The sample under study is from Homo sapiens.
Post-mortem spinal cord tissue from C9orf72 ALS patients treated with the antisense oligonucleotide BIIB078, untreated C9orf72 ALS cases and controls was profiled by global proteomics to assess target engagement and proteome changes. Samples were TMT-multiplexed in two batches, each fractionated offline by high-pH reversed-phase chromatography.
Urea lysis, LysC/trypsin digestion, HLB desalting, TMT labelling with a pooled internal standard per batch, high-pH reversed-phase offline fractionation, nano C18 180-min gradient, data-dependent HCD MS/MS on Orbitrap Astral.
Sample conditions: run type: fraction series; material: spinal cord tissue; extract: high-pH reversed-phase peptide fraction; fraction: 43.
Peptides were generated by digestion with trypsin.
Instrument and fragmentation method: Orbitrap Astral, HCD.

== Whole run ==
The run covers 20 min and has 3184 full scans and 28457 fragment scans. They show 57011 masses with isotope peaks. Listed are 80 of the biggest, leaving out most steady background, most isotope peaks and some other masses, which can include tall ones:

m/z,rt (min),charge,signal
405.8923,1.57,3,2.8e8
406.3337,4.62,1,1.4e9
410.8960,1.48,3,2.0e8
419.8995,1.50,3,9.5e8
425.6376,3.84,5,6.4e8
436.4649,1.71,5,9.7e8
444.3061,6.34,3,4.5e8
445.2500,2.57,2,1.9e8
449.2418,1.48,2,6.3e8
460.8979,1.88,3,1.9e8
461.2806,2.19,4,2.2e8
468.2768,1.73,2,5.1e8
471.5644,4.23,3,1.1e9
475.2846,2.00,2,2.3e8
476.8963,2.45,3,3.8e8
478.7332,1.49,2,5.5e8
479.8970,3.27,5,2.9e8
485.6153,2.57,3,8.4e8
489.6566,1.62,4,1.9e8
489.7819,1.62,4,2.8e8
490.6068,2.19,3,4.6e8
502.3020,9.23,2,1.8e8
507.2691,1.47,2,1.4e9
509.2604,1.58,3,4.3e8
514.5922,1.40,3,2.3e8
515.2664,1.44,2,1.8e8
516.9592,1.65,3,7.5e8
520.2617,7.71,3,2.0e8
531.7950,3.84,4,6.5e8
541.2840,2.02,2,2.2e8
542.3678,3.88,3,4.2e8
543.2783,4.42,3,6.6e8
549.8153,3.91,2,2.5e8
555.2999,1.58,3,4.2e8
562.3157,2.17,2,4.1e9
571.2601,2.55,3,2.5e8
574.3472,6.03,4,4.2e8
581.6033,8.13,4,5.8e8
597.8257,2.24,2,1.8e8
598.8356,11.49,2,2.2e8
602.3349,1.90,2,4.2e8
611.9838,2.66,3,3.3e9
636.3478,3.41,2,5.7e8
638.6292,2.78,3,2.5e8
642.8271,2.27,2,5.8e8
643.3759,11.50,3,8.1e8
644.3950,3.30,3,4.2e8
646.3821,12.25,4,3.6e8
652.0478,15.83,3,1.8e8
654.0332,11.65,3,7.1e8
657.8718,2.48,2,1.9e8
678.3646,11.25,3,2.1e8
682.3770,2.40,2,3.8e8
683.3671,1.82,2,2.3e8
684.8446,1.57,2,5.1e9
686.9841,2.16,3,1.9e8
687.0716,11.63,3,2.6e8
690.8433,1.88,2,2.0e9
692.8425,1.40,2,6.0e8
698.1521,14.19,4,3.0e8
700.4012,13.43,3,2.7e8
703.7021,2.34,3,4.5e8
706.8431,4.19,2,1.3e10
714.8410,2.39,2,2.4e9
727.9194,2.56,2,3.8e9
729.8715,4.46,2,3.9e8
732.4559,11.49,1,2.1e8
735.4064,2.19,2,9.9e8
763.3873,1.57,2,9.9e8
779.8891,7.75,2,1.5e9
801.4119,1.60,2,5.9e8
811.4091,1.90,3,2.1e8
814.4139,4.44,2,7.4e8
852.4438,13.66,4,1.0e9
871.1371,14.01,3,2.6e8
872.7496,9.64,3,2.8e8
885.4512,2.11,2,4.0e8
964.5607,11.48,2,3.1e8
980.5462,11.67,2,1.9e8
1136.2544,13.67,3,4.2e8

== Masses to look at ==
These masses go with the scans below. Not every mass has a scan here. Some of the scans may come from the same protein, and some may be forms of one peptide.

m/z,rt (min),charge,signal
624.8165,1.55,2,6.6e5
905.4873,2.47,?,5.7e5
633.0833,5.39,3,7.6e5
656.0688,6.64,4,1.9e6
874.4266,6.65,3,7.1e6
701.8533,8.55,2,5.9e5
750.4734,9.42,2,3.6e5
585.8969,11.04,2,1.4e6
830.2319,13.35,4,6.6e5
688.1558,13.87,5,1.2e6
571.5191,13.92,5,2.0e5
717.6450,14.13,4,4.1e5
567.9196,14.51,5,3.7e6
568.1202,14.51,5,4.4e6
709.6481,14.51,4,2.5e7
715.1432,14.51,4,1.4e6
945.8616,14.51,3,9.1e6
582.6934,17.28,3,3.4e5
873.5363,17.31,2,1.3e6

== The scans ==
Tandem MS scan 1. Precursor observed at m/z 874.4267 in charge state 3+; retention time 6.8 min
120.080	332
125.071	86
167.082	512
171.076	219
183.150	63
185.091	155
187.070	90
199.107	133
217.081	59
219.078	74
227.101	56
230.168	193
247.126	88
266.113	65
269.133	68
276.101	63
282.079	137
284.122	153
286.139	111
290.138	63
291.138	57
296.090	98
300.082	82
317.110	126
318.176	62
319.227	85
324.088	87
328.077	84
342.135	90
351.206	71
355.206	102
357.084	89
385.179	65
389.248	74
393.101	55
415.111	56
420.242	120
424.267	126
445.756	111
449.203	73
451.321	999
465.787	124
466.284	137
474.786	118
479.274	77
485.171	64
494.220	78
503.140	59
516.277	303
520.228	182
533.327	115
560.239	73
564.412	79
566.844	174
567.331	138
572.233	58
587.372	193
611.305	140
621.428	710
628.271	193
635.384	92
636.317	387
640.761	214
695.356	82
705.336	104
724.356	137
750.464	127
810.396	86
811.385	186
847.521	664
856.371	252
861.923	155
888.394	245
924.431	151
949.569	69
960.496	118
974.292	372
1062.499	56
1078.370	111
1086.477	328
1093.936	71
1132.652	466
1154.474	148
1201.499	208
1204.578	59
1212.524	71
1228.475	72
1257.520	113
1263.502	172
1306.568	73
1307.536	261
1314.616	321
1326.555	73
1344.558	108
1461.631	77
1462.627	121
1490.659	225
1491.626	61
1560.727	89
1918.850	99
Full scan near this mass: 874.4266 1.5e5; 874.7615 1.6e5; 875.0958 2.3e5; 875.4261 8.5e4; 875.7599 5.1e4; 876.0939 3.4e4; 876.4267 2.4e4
Top hit: [TMTpro]-DSESSNDDTSFPSTPEGIK[TMTpro]
Match confidence: almost certain, 99%
Next best: nothing close
Fragment annotation: immonium F at 120.080 | int. PST at 286.139 | int. SND at 317.110 | b(1) at 420.242 | y(5)++ at 424.267 | y(1) at 451.321 | y(6)-H2O++ at 465.787 | y(6)-H2O++ isotope at 466.284 | y(6)++ at 474.786 | a(2) at 479.274 | y(2) at 564.412 | y(3) at 621.428 | b(3) at 636.317 | b(4)-H2O at 705.336 | y(4) at 750.464 | y(5) at 847.521 | b(6) at 924.431 | y(8) at 1132.652 | b(8) at 1154.474

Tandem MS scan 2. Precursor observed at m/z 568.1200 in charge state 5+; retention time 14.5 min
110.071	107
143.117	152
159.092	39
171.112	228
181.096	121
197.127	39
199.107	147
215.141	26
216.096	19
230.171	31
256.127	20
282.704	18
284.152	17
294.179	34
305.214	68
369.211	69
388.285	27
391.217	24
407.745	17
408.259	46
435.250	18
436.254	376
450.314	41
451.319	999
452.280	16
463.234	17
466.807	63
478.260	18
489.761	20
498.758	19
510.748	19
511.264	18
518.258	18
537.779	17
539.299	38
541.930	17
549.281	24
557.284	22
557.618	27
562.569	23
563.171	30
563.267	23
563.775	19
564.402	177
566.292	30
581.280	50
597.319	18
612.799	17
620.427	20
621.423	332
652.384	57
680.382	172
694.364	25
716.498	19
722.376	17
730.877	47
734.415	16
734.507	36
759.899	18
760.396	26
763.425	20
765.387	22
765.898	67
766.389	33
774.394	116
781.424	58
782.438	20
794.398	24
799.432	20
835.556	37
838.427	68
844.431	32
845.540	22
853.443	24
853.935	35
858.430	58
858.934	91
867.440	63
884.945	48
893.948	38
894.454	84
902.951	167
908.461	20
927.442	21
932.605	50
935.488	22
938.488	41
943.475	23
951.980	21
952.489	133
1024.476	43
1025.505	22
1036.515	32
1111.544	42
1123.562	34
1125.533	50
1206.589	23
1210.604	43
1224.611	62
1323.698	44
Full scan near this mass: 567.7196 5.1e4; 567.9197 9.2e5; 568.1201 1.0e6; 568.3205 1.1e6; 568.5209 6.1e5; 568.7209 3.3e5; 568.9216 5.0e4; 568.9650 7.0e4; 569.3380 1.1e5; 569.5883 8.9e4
Top hit: [TMTpro]-MMITSQDVLHSWAVPTLGLK[TMTpro] via the M+1 peak
Match confidence: almost certain, 99%
Next best: nothing close
Fragment annotation: immonium H at 110.071 | int. AV-CO at 143.117 | immonium W at 159.092 | int. AV at 171.112 | int. PT-H2O at 181.096 | int. VP at 197.127 | int. PT at 199.107 | int. IT at 215.141 | int. SQ at 216.096 | y(2)++ at 282.704 | cleaved tag at 305.214 | int. AVPT at 369.211 | a(1) at 408.259 | b(1) at 436.254 | y(1) at 451.319 | y(6)++ at 466.807 | a(2) at 539.299 | b(2)-H2O at 549.281 | y(2) at 564.402 | y(3) at 621.423 | a(3) at 652.384 | b(3) at 680.382 | y(4)-H2O at 716.498 | b(10)++ at 730.877 | y(4) at 734.507 | b(11)-H2O++ at 765.387 | b(11)++ at 774.394 | b(4) at 781.424 | y(5) at 835.556 | b(12)-H2O++ at 858.430 | b(12)-H2O++ isotope at 858.934 | b(12)++ at 867.440 | b(13)-H2O++ at 893.948 | b(13)-H2O++ isotope at 894.454 | b(13)++ at 902.951 | y(6) at 932.605 | b(14)-H2O++ at 943.475 | b(14)++ at 952.489 | b(7) at 1111.544 | b(8) at 1210.604 | b(9) at 1323.698

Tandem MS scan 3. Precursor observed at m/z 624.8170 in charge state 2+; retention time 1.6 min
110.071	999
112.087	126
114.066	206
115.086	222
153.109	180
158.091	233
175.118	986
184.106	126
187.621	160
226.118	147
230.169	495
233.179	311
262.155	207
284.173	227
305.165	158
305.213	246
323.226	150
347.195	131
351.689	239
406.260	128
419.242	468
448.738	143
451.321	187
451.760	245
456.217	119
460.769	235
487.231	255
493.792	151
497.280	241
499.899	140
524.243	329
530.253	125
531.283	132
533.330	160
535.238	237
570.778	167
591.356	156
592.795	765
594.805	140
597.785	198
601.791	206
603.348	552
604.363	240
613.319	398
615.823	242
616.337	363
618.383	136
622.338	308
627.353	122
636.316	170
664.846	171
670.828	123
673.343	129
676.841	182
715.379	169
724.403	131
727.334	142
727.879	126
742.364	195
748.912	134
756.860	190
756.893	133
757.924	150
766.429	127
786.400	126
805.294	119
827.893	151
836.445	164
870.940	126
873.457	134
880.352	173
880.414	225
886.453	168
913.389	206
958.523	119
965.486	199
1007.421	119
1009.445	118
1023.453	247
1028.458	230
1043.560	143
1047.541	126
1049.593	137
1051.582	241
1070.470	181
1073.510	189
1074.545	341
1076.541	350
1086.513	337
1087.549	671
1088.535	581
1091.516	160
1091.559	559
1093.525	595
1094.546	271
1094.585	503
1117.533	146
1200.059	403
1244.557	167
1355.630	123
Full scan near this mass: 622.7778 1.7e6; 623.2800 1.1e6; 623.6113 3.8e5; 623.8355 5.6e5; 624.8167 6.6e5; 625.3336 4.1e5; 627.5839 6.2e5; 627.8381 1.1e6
Top hit: [TMTpro]-SDEGHPFR
Match confidence: less likely, 30%
Next best: nothing close
Fragment annotation: immonium H at 110.071 | immonium R-NH3 at 112.087 | y(1)-NH3 at 158.091 | y(1) at 175.118 | y(2)-NH3 at 305.165 | cleaved tag at 305.213 | y(3) at 419.242 | y(5) at 613.319 | b(3) at 636.316 | y(6) at 742.364

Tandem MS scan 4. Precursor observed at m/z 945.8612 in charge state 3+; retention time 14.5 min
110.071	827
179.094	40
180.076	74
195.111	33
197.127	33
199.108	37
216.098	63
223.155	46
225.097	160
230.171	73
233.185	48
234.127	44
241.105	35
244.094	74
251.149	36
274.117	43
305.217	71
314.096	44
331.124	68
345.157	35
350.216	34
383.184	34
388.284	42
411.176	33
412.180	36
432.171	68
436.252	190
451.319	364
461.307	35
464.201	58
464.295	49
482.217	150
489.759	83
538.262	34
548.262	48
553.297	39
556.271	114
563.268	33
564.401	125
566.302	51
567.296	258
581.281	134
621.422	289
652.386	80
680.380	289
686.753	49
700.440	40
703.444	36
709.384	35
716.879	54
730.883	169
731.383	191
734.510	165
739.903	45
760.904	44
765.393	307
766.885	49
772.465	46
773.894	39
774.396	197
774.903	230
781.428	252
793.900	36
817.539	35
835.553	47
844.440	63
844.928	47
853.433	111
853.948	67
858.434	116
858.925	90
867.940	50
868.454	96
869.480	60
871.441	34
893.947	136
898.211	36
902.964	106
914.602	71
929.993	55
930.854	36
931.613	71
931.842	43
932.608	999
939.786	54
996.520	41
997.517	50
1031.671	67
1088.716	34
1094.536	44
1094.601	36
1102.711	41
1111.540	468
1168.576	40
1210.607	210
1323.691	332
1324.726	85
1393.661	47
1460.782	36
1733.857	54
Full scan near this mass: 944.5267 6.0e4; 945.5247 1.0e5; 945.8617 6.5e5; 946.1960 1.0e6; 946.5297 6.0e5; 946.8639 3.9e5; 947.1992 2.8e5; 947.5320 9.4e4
Top hit: [TMTpro]-MMITSQDVLHSWAVPTLGLK[TMTpro]
Match confidence: almost certain, 99%
Next best: nothing close
Fragment annotation: immonium H at 110.071 | int. VP at 197.127 | int. PT at 199.108 | int. SQ at 216.098 | int. LH-CO at 223.155 | int. HS at 225.097 | int. QD at 244.094 | int. LH at 251.149 | int. SW at 274.117 | int. SQD at 331.124 | int. SWA at 345.157 | int. VLH at 350.216 | int. HSW at 411.176 | int. TSQD at 432.171 | b(1) at 436.252 | y(1) at 451.319 | int. HSWA at 482.217 | y(2) at 564.401 | b(2) at 567.296 | y(3) at 621.422 | a(3) at 652.386 | b(3) at 680.380 | b(10)++ at 730.883 | b(10)++ isotope at 731.383 | y(4) at 734.510 | b(11)-H2O++ at 765.393 | b(11)++ at 774.396 | b(11)++ isotope at 774.903 | b(4) at 781.428 | y(5)-H2O at 817.539 | y(5) at 835.553 | b(12)-H2O++ at 858.434 | b(12)-NH3++ at 858.925 | b(5) at 868.454 | b(13)-H2O++ at 893.947 | b(13)++ at 902.964 | y(6)-H2O at 914.602 | y(6) at 932.608 | b(6) at 996.520 | b(6) isotope at 997.517 | y(7) at 1031.671 | b(7)-NH3 at 1094.536 | y(8) at 1102.711 | b(7) at 1111.540 | b(8) at 1210.607 | b(9) at 1323.691 | b(12) at 1733.857

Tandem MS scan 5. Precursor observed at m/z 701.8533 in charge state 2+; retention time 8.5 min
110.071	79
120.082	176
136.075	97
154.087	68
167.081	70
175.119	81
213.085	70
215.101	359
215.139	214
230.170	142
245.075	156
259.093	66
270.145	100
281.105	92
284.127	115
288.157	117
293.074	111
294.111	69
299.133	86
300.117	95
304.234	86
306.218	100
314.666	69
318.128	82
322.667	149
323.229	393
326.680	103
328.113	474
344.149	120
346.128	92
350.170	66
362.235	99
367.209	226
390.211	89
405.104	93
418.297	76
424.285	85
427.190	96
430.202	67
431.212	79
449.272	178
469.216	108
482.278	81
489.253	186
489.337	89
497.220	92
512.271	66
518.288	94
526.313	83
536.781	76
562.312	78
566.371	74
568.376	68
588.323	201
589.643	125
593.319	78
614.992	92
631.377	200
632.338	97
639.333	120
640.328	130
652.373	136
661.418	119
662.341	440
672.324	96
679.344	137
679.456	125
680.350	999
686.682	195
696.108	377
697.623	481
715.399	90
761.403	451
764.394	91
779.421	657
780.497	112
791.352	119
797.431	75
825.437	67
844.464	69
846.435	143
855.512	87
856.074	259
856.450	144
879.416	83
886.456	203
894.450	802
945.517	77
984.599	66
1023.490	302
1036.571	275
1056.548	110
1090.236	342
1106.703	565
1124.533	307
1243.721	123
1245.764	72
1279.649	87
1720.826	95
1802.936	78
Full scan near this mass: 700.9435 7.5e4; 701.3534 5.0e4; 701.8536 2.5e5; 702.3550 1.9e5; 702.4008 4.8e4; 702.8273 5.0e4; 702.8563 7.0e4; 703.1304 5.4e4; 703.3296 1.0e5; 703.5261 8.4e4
Top hit: [TMTpro]-GSSGSVDETLF
Match confidence: almost certain, 99%
Next best: nothing close
Fragment annotation: immonium F at 120.082 | b(1) at 362.235 | b(2) at 449.272 | b(3)-H2O at 518.288 | b(4) at 593.319 | b(5)-H2O at 662.341 | b(5) at 680.350 | b(6)-H2O at 761.403 | b(6) at 779.421 | b(7) at 894.450 | b(8) at 1023.490 | b(9) at 1124.533

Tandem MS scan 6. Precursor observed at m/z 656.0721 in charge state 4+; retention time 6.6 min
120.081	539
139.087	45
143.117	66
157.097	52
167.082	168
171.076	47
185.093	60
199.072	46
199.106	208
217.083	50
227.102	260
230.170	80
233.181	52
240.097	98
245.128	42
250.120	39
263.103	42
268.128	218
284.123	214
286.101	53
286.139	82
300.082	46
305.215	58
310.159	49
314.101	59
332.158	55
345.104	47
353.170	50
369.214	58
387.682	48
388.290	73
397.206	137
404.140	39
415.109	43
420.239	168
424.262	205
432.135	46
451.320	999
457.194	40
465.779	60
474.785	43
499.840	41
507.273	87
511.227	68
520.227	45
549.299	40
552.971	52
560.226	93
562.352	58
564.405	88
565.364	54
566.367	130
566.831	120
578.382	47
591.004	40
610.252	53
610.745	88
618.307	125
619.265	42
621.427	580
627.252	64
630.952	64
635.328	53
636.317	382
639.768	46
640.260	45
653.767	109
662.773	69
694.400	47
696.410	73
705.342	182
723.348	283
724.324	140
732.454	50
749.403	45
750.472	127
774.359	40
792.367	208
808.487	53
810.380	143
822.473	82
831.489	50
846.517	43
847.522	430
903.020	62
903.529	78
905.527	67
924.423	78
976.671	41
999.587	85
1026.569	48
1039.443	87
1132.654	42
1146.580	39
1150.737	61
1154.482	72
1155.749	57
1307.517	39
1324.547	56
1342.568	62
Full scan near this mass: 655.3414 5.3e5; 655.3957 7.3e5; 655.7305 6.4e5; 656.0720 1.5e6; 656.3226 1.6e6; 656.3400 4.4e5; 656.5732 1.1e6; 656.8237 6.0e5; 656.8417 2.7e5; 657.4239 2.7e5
Same neutral mass as scan 1, at another charge and at about the same time. Shared peaks include scan 1's y(1), y(2), y(3), y(4), y(5), y(5)++, y(6)++ and y(8).
Top hit: [TMTpro]-DSESSNDDTSFPSTPEGIK[TMTpro]
Match confidence: almost certain, 99%
Next best: nothing close
Fragment annotation: immonium F at 120.081 | int. PS-CO at 157.097 | int. PS-H2O at 167.082 | int. PS at 185.093 | int. SE-H2O at 199.072 | int. TP at 199.106 | int. SE at 217.083 | int. PE at 227.102 | int. FP at 245.128 | int. PST-H2O at 268.128 | int. PEG at 284.123 | int. PST at 286.139 | cleaved tag at 305.215 | int. SFP at 332.158 | int. NDD at 345.104 | int. PEGI at 397.206 | int. SSND at 404.140 | b(1) at 420.239 | y(5)++ at 424.262 | int. SNDD at 432.135 | y(1) at 451.320 | y(6)-H2O++ at 465.779 | y(6)++ at 474.785 | b(2) at 507.273 | y(2) at 564.405 | y(8)++ at 566.831 | b(3)-H2O at 618.307 | y(3) at 621.427 | b(3) at 636.317 | b(4)-H2O at 705.342 | b(4) at 723.348 | y(4)-H2O at 732.454 | y(4) at 750.472 | b(5)-H2O at 792.367 | b(5) at 810.380 | y(5) at 847.522 | b(6) at 924.423 | b(7) at 1039.443 | y(8) at 1132.654 | b(8) at 1154.482 | b(10)-H2O at 1324.547 | b(10) at 1342.568

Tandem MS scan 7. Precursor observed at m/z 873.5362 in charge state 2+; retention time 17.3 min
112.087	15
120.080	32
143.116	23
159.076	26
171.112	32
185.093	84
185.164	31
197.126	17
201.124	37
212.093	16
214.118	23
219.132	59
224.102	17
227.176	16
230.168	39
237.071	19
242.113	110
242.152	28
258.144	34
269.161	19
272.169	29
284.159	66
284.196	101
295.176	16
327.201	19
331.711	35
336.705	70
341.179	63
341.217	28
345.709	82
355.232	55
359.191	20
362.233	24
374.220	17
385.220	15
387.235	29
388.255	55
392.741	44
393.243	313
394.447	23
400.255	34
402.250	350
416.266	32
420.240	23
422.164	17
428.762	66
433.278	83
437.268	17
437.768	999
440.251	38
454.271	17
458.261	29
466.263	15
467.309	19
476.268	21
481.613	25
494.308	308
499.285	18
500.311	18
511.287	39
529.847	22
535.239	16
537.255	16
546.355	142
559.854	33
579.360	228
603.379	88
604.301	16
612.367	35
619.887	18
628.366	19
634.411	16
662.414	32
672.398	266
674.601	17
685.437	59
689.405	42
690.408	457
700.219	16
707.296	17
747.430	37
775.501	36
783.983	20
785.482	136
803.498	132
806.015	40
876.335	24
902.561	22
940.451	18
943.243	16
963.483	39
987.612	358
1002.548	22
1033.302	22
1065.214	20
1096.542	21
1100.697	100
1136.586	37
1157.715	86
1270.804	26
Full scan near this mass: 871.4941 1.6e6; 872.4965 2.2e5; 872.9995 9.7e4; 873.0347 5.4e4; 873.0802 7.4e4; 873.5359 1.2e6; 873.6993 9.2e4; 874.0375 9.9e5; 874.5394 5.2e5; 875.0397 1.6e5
Top hit: [TMTpro]-GALGSIALLGLVGTTV
Match confidence: almost certain, 99%
Next best: nothing close
Fragment annotation: y(2)-H2O at 201.124 | y(2) at 219.132 | int. LGS at 258.144 | int. LLG at 284.196 | int. GLVG at 327.201 | int. ALLG at 355.232 | y(4)-H2O at 359.191 | b(1) at 362.233 | b(2) at 433.278 | y(5)-H2O at 458.261 | y(5) at 476.268 | b(3) at 546.355 | b(4) at 603.379 | y(7)-H2O at 628.366 | a(5) at 662.414 | b(5)-H2O at 672.398 | b(5) at 690.408 | a(6) at 775.501 | b(6)-H2O at 785.482 | b(6) at 803.498 | b(8) at 987.612 | b(9) at 1100.697 | b(10) at 1157.715 | b(11) at 1270.804

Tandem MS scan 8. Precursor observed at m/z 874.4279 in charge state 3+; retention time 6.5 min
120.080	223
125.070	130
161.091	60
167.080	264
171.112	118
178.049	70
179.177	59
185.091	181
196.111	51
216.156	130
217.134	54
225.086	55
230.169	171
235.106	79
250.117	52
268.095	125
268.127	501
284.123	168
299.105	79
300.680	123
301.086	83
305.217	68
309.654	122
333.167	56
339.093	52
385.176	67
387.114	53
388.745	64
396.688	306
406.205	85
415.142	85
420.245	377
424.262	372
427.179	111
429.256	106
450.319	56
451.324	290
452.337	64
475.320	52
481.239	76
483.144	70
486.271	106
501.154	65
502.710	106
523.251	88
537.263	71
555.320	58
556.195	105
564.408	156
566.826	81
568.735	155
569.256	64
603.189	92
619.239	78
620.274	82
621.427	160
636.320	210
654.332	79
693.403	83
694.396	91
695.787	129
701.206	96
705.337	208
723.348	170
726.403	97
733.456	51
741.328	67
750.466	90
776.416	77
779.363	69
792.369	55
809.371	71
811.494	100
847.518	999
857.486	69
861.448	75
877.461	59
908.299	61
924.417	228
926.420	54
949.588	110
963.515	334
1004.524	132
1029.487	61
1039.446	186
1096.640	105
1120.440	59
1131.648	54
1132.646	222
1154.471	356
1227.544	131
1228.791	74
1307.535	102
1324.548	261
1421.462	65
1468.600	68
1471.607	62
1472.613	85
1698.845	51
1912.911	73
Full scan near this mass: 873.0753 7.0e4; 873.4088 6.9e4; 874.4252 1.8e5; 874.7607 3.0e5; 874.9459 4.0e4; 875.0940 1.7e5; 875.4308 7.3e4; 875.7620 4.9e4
Same neutral mass as scan 6, in a different charge state and at about the same time. The peaks in common include that scan's y(1), y(2), y(3), y(4), y(5), y(5)++, y(8) and y(8)++.
Top hit: [TMTpro]-DSESSNDDTSFPSTPEGIK[TMTpro]
Match confidence: almost certain, 99%
Next best: nothing close
Fragment annotation: immonium F at 120.080 | int. PEG at 284.123 | b(1) at 420.245 | y(5)++ at 424.262 | y(1) at 451.324 | y(2) at 564.408 | y(8)++ at 566.826 | int. PSTPEG at 569.256 | y(3) at 621.427 | b(3) at 636.320 | b(4)-H2O at 705.337 | b(4) at 723.348 | y(4)-NH3 at 733.456 | y(4) at 750.466 | b(5)-H2O at 792.369 | y(5) at 847.518 | b(6) at 924.417 | b(7) at 1039.446 | y(8) at 1132.646 | b(8) at 1154.471 | b(10)-H2O at 1324.548 | b(11)-H2O at 1471.607 | b(11)-NH3 at 1472.613

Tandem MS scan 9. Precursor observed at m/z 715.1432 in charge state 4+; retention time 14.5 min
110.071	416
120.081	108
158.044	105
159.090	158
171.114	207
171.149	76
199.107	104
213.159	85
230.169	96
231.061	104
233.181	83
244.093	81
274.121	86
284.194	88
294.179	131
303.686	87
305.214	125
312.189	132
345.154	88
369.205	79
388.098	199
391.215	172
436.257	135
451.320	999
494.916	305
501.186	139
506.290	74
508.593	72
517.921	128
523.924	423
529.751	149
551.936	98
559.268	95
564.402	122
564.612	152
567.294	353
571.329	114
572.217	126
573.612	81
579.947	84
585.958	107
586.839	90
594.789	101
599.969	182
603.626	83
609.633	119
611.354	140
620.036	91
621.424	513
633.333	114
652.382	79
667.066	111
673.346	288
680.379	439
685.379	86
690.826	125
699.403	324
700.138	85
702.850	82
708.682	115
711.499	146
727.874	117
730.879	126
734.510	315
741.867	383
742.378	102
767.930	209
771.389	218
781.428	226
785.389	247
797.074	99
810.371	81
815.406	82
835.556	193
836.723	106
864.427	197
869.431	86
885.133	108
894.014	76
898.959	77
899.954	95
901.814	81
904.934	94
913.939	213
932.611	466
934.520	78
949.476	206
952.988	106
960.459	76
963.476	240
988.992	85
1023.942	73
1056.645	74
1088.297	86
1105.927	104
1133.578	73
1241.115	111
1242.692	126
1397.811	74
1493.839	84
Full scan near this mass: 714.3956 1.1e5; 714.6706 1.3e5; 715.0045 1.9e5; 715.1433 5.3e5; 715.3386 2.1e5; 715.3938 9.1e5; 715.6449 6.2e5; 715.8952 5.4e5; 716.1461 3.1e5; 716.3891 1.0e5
Top hit: unknown

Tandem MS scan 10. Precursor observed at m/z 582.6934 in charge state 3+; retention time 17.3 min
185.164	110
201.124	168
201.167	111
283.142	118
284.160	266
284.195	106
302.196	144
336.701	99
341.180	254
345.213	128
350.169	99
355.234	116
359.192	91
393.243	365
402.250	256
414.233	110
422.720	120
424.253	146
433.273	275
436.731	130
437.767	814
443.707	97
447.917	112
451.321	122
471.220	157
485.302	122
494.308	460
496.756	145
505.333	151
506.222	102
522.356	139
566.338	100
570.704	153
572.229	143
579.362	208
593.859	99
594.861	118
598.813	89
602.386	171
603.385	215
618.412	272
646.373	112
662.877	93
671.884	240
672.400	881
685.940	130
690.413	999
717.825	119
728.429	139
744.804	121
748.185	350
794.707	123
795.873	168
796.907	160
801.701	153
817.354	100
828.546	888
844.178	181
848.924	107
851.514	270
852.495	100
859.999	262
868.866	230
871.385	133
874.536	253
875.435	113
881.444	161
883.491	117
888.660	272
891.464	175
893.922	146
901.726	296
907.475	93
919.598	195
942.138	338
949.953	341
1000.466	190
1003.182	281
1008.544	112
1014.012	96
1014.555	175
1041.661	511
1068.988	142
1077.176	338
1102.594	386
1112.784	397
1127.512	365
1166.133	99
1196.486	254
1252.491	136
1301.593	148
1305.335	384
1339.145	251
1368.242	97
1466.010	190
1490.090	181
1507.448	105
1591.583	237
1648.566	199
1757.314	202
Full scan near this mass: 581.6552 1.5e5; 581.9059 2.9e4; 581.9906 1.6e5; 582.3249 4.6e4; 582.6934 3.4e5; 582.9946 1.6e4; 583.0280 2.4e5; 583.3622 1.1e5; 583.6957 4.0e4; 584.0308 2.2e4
The same neutral mass as scan 7, in a different charge state and at about the same time. The peaks in common include that scan's b(2), b(4) and b(5).
Top hit: [TMTpro]-GALGSIALLGLVGTTV
Match confidence: highly likely, 90%
Next best: nothing close
Fragment annotation: y(2)-H2O at 201.124 | y(4)-H2O at 359.192 | b(2) at 433.273 | b(4) at 603.385 | y(7) at 646.373 | b(5)-H2O at 672.400 | b(5) at 690.413 | b(7) at 874.536

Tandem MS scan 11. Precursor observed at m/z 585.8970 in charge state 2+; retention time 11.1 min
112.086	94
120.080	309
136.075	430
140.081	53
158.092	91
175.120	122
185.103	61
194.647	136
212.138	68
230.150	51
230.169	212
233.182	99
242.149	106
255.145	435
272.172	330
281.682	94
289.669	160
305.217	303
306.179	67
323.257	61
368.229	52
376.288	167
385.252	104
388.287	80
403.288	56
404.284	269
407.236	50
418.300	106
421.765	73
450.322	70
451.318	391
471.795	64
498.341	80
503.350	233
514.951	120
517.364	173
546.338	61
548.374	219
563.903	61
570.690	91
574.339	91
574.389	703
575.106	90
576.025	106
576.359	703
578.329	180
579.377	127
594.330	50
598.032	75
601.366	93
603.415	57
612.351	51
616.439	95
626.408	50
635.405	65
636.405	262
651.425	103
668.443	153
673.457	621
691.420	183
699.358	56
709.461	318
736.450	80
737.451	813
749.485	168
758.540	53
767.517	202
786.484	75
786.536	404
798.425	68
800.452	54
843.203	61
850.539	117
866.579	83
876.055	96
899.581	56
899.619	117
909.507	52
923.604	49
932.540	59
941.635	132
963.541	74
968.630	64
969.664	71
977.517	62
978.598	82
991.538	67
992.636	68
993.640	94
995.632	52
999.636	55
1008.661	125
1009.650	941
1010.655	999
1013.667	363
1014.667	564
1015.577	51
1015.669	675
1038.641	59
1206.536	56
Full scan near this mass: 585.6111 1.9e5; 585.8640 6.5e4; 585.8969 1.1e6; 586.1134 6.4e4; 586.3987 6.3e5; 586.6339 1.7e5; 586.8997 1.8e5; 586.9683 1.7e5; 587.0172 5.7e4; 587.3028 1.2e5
Top hit: [TMTpro]-VVLGLLPR
Match confidence: almost certain, 99%
Next best: nothing close
Fragment annotation: immonium R-NH3 at 112.086 | y(1)-NH3 at 158.092 | y(1) at 175.120 | y(2)-NH3 at 255.145 | y(2) at 272.172 | cleaved tag at 305.217 | y(3)-NH3 at 368.229 | a(1) at 376.288 | y(3) at 385.252 | b(1) at 404.284 | y(4) at 498.341 | b(2) at 503.350 | b(3) at 616.439 | y(6)-NH3 at 651.425 | y(6) at 668.443 | b(4) at 673.457 | y(7) at 767.517 | b(5) at 786.536 | b(6) at 899.619

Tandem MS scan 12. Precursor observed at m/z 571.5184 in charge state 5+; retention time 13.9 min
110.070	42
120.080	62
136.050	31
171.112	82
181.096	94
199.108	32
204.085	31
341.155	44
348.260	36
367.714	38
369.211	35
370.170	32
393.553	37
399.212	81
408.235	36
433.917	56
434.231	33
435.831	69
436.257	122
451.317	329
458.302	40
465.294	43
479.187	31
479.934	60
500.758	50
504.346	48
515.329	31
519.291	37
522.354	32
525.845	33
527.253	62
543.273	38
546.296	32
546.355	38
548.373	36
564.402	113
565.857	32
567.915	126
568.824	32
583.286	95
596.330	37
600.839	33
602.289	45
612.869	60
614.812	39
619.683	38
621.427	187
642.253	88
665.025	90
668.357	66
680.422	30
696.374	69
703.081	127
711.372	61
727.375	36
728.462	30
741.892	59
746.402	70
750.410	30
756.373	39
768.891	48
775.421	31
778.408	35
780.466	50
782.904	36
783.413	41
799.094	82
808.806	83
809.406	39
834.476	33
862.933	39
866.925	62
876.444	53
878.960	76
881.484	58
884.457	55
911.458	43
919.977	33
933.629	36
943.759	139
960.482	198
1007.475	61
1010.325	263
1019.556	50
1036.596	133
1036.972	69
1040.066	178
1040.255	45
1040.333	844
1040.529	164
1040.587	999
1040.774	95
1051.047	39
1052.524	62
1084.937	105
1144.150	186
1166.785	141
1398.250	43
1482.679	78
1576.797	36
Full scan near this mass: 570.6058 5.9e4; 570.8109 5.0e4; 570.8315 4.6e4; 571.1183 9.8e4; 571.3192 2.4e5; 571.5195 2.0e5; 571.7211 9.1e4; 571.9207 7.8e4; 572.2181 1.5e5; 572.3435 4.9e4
Top hit: [TMTpro]-MM[Oxidation]ITSQDVLHSWAVPTLGLK[TMTpro] via the M+2 peak
Match confidence: more likely than not, 70%
Next best: [TMTpro]-M[Oxidation]MITSQDVLHSWAVPTLGLK[TMTpro] via the M+2 peak, less likely, 5%
The site of the modification is ambiguous.
Fragment annotation for the first candidate: immonium H at 110.070 | b(1) at 436.257 | y(1) at 451.317 | y(6)-NH3++ at 458.302 | b(2)-CH4SO at 519.291 | y(2) at 564.402 | b(2) at 583.286 | y(3) at 621.427 | b(3) at 696.374 | b(12)-NH3++ at 866.925 | b(5) at 884.457 | b(14)++ at 960.482 | y(16)-NH3++ at 1019.556

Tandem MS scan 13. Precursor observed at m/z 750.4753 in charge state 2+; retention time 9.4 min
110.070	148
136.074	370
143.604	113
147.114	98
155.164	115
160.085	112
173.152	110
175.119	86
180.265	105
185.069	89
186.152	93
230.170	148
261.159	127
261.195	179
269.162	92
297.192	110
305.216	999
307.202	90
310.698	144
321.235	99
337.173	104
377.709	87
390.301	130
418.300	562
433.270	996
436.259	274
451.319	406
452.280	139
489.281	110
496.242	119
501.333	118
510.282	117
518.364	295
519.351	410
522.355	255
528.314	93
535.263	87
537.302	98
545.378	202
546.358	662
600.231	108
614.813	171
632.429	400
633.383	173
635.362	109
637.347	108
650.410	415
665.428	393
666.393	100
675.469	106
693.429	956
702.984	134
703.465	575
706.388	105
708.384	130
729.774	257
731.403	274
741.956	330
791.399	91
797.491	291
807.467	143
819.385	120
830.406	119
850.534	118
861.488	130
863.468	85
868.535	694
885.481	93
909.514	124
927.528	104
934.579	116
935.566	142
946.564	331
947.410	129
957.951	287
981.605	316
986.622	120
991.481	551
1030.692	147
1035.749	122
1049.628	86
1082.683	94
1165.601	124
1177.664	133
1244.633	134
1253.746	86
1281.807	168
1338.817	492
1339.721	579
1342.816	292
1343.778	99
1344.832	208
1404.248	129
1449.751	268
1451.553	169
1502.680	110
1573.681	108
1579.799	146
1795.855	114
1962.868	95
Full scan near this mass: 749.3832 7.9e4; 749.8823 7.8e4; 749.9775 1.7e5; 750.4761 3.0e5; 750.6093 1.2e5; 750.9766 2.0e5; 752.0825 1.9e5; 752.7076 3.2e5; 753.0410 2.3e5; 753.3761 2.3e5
Top hit: [TMTpro]-LTIAFQAK[TMTpro]
Match confidence: almost certain, 99%
Next best: nothing close
Fragment annotation: cleaved tag at 305.216 | a(1) at 390.301 | b(1) at 418.300 | y(1) at 451.319 | b(2)-H2O at 501.333 | b(2) at 519.351 | y(2) at 522.355 | b(3) at 632.429 | y(3)-NH3 at 633.383 | y(3) at 650.410 | a(4) at 675.469 | b(4) at 703.465 | p-NH3++ at 741.956 | y(4) at 797.491 | b(5) at 850.534 | y(5) at 868.535 | y(6) at 981.605 | b(7) at 1049.628

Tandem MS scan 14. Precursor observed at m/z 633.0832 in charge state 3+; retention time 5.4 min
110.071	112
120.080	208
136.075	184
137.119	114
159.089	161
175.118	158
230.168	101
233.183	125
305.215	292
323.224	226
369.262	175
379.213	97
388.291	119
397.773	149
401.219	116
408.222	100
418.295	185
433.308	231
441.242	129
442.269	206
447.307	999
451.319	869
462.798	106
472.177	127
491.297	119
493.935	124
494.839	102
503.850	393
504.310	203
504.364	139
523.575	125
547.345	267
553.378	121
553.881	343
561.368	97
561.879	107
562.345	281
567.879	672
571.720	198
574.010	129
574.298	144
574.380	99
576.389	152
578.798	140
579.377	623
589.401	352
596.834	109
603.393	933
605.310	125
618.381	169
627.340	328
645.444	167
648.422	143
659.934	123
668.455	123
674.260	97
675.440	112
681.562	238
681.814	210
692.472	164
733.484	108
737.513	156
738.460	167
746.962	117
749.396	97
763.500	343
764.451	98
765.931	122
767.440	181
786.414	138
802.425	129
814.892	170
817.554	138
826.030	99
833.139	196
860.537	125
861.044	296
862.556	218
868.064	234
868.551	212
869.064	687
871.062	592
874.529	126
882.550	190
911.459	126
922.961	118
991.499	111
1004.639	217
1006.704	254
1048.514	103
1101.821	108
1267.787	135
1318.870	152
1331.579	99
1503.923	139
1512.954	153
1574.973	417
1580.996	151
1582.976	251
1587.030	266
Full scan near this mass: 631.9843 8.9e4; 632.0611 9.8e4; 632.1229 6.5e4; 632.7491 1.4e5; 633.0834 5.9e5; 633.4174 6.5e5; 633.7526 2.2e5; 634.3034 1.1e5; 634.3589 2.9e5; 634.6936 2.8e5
Top hit: [TMTpro]-K[TMTpro]GVIQAIQK[TMTpro]
Match confidence: almost certain, 99%
Next best: nothing close
Fragment annotation: cleaved tag at 305.215 | b(1)++ at 369.262 | b(2)++ at 397.773 | y(1)-H2O at 433.308 | int. QAIQ at 441.242 | b(3)++ at 447.307 | y(1) at 451.319 | b(4)-H2O++ at 494.839 | b(4)++ at 503.850 | y(2)-H2O at 561.368 | y(2)-NH3 at 562.345 | b(5)++ at 567.879 | y(2) at 579.377 | b(6)++ at 603.393 | b(7)++ at 659.934 | y(3)-NH3 at 675.440 | b(1) at 737.513 | y(4) at 763.500 | y(5)-NH3 at 874.529 | y(6) at 1004.639 | b(7) at 1318.870

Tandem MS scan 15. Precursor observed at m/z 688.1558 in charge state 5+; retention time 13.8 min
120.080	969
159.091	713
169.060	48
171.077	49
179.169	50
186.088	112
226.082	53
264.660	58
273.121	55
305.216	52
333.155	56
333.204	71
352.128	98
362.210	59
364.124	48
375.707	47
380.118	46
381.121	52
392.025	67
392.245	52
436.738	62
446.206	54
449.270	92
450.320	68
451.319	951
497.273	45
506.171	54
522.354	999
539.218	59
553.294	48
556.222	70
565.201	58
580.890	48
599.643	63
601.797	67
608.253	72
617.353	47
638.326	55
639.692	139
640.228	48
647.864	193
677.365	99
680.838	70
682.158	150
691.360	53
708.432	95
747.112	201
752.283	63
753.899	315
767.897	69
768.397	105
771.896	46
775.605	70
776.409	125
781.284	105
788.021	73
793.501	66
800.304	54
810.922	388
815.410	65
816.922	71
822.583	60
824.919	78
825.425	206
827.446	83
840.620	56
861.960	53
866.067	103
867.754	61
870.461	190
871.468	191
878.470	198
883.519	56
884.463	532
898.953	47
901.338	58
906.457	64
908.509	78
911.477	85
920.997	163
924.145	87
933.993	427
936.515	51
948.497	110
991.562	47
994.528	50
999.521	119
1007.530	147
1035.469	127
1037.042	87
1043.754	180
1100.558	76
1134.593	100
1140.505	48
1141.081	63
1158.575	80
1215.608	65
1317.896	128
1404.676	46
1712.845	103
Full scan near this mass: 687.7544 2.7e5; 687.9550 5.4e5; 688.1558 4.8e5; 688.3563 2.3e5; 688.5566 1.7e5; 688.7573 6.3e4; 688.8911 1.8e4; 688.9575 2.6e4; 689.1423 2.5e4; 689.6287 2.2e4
Top hit: [TMTpro]-SGPFGQLFRPDNFIFGQTGAGNN[Deamidated]WAK[TMTpro] via the M+1 peak
Match confidence: less likely, 35%
Next best: [TMTpro]-SGPFGQLFRPDNFIFGQTGAGN[Deamidated]NWAK[TMTpro] via the M+1 peak, less likely, 35%; [TMTpro]-SGPFGQLFRPDNFIFGQ[Deamidated]TGAGNNWAK[TMTpro] via the M+1 peak, less likely, 10%; [TMTpro]-SGPFGQLFRPDNFIFGQTGAGNNWAK[TMTpro] via the M+2 peak, less likely, 5%
Deamidation and a 13C precursor both add about 1 Da.
Fragment annotation for the first candidate: immonium F at 120.080 | immonium W at 159.091 | int. GQ at 186.088 | cleaved tag at 305.216 | int. FGQ at 333.155 | b(1) at 392.245 | b(2) at 449.270 | y(1) at 451.319 | y(2) at 522.354 | y(8)-NH3++ at 553.294 | b(9)++ at 647.864 | y(3) at 708.432 | b(11)++ at 753.899 | b(12)++ at 810.922 | b(6) at 878.470 | b(13)++ at 884.463 | b(7) at 991.562 | y(6) at 994.528 | y(18)-NH3++ at 1141.081

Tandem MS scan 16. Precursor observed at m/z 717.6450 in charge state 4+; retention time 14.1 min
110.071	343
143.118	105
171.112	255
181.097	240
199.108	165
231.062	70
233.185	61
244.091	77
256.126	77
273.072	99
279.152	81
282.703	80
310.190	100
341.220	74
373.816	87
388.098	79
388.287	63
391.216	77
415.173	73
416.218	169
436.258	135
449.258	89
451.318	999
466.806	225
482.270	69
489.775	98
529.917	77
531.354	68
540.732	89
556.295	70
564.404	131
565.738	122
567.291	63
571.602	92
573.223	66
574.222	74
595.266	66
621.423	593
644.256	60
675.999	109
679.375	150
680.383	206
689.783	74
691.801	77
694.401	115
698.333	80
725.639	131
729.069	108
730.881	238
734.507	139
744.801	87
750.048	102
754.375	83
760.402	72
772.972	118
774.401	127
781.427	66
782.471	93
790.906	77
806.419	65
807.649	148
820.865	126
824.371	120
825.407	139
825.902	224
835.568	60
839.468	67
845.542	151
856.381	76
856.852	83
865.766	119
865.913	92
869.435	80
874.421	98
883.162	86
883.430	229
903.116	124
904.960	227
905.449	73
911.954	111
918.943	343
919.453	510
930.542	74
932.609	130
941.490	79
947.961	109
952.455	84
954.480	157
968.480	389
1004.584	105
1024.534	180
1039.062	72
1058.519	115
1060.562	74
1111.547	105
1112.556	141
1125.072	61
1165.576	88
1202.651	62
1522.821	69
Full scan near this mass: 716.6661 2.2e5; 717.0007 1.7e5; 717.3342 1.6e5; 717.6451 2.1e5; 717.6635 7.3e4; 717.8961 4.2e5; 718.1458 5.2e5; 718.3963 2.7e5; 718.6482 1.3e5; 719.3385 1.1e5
Compared with scan 4, the neutral mass is about 31.99 Da heavier. Shared peaks include scan 4's b(3), b(4), b(7), y(1), y(2), y(3), y(4) and y(6). Shifted by that mass, divided by the ion's charge: that scan's b(13)++ to 918.943.
Top hit: [TMTpro]-MMITSQDVLH[Oxidation]SW[Oxidation]AVPTLGLK[TMTpro]
Match confidence: more likely than not, 75%
Next best: [TMTpro]-M[Oxidation]M[Oxidation]ITSQDVLHSWAVPTLGLK[TMTpro], less likely, 20%
The site of the modification is ambiguous.
Fragment annotation for the first candidate: immonium H at 110.071 | y(2)++ at 282.703 | b(1) at 436.258 | y(1) at 451.318 | y(6)++ at 466.806 | y(2) at 564.404 | b(2) at 567.291 | y(3) at 621.423 | b(3) at 680.383 | y(4) at 734.507 | b(4) at 781.427 | b(12)-H2O++ at 874.421 | b(12)++ at 883.430 | b(13)++ at 918.943 | b(13)++ isotope at 919.453 | y(6) at 932.609 | b(14)++ at 968.480 | b(16)-H2O++ at 1058.519 | b(7) at 1111.547 | b(7) isotope at 1112.556

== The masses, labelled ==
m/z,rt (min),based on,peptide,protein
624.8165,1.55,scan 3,[TMTpro]-SDEGHPFR (only a guess),"RTN4, if the peptide is right"
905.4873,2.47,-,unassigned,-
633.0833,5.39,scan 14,[TMTpro]-K[TMTpro]GVIQAIQK[TMTpro],RTN4
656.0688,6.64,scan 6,[TMTpro]-DSESSNDDTSFPSTPEGIK[TMTpro],RTN4
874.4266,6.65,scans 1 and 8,[TMTpro]-DSESSNDDTSFPSTPEGIK[TMTpro],RTN4
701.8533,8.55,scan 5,[TMTpro]-GSSGSVDETLF,RTN4
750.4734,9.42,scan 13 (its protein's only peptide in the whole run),[TMTpro]-LTIAFQAK[TMTpro],CSDE1 (rests on one peptide)
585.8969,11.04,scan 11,[TMTpro]-VVLGLLPR,PAFAH1B3
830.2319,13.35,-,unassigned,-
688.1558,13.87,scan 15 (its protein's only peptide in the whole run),[TMTpro]-SGPFGQLFRPDNFIFGQTGAGNN[Deamidated]WAK[TMTpro] via the M+1 peak (uncertain),TUBB6 (rests on one peptide)
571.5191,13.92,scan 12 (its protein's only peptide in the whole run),[TMTpro]-MM[Oxidation]ITSQDVLHSWAVPTLGLK[TMTpro] via the M+2 peak (uncertain),"MT-CO2, if the peptide is right (rests on one peptide)"
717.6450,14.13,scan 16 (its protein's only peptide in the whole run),[TMTpro]-MMITSQDVLH[Oxidation]SW[Oxidation]AVPTLGLK[TMTpro] (site uncertain),MT-CO2 (rests on one peptide)
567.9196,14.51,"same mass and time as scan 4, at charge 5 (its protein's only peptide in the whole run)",[TMTpro]-MMITSQDVLHSWAVPTLGLK[TMTpro],MT-CO2 (rests on one peptide)
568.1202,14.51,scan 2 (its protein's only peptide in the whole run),[TMTpro]-MMITSQDVLHSWAVPTLGLK[TMTpro] via the M+1 peak,MT-CO2 (rests on one peptide)
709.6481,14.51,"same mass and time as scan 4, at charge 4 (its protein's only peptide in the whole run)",[TMTpro]-MMITSQDVLHSWAVPTLGLK[TMTpro],MT-CO2 (rests on one peptide)
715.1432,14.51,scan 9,unassigned,-
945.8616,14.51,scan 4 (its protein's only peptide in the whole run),[TMTpro]-MMITSQDVLHSWAVPTLGLK[TMTpro],MT-CO2 (rests on one peptide)
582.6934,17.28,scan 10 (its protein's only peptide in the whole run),[TMTpro]-GALGSIALLGLVGTTV,MGST3 (rests on one peptide)
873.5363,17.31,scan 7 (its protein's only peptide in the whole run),[TMTpro]-GALGSIALLGLVGTTV,MGST3 (rests on one peptide)

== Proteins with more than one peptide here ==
- Scans 1, 5, 6, 8 and 14: 3 peptides of Reticulon-4 (RTN4, Q9NQC3). These scans cover residues 180-190, 437-455 and 1058-1066 of its 1192 residues. Scan 3 may belong here too.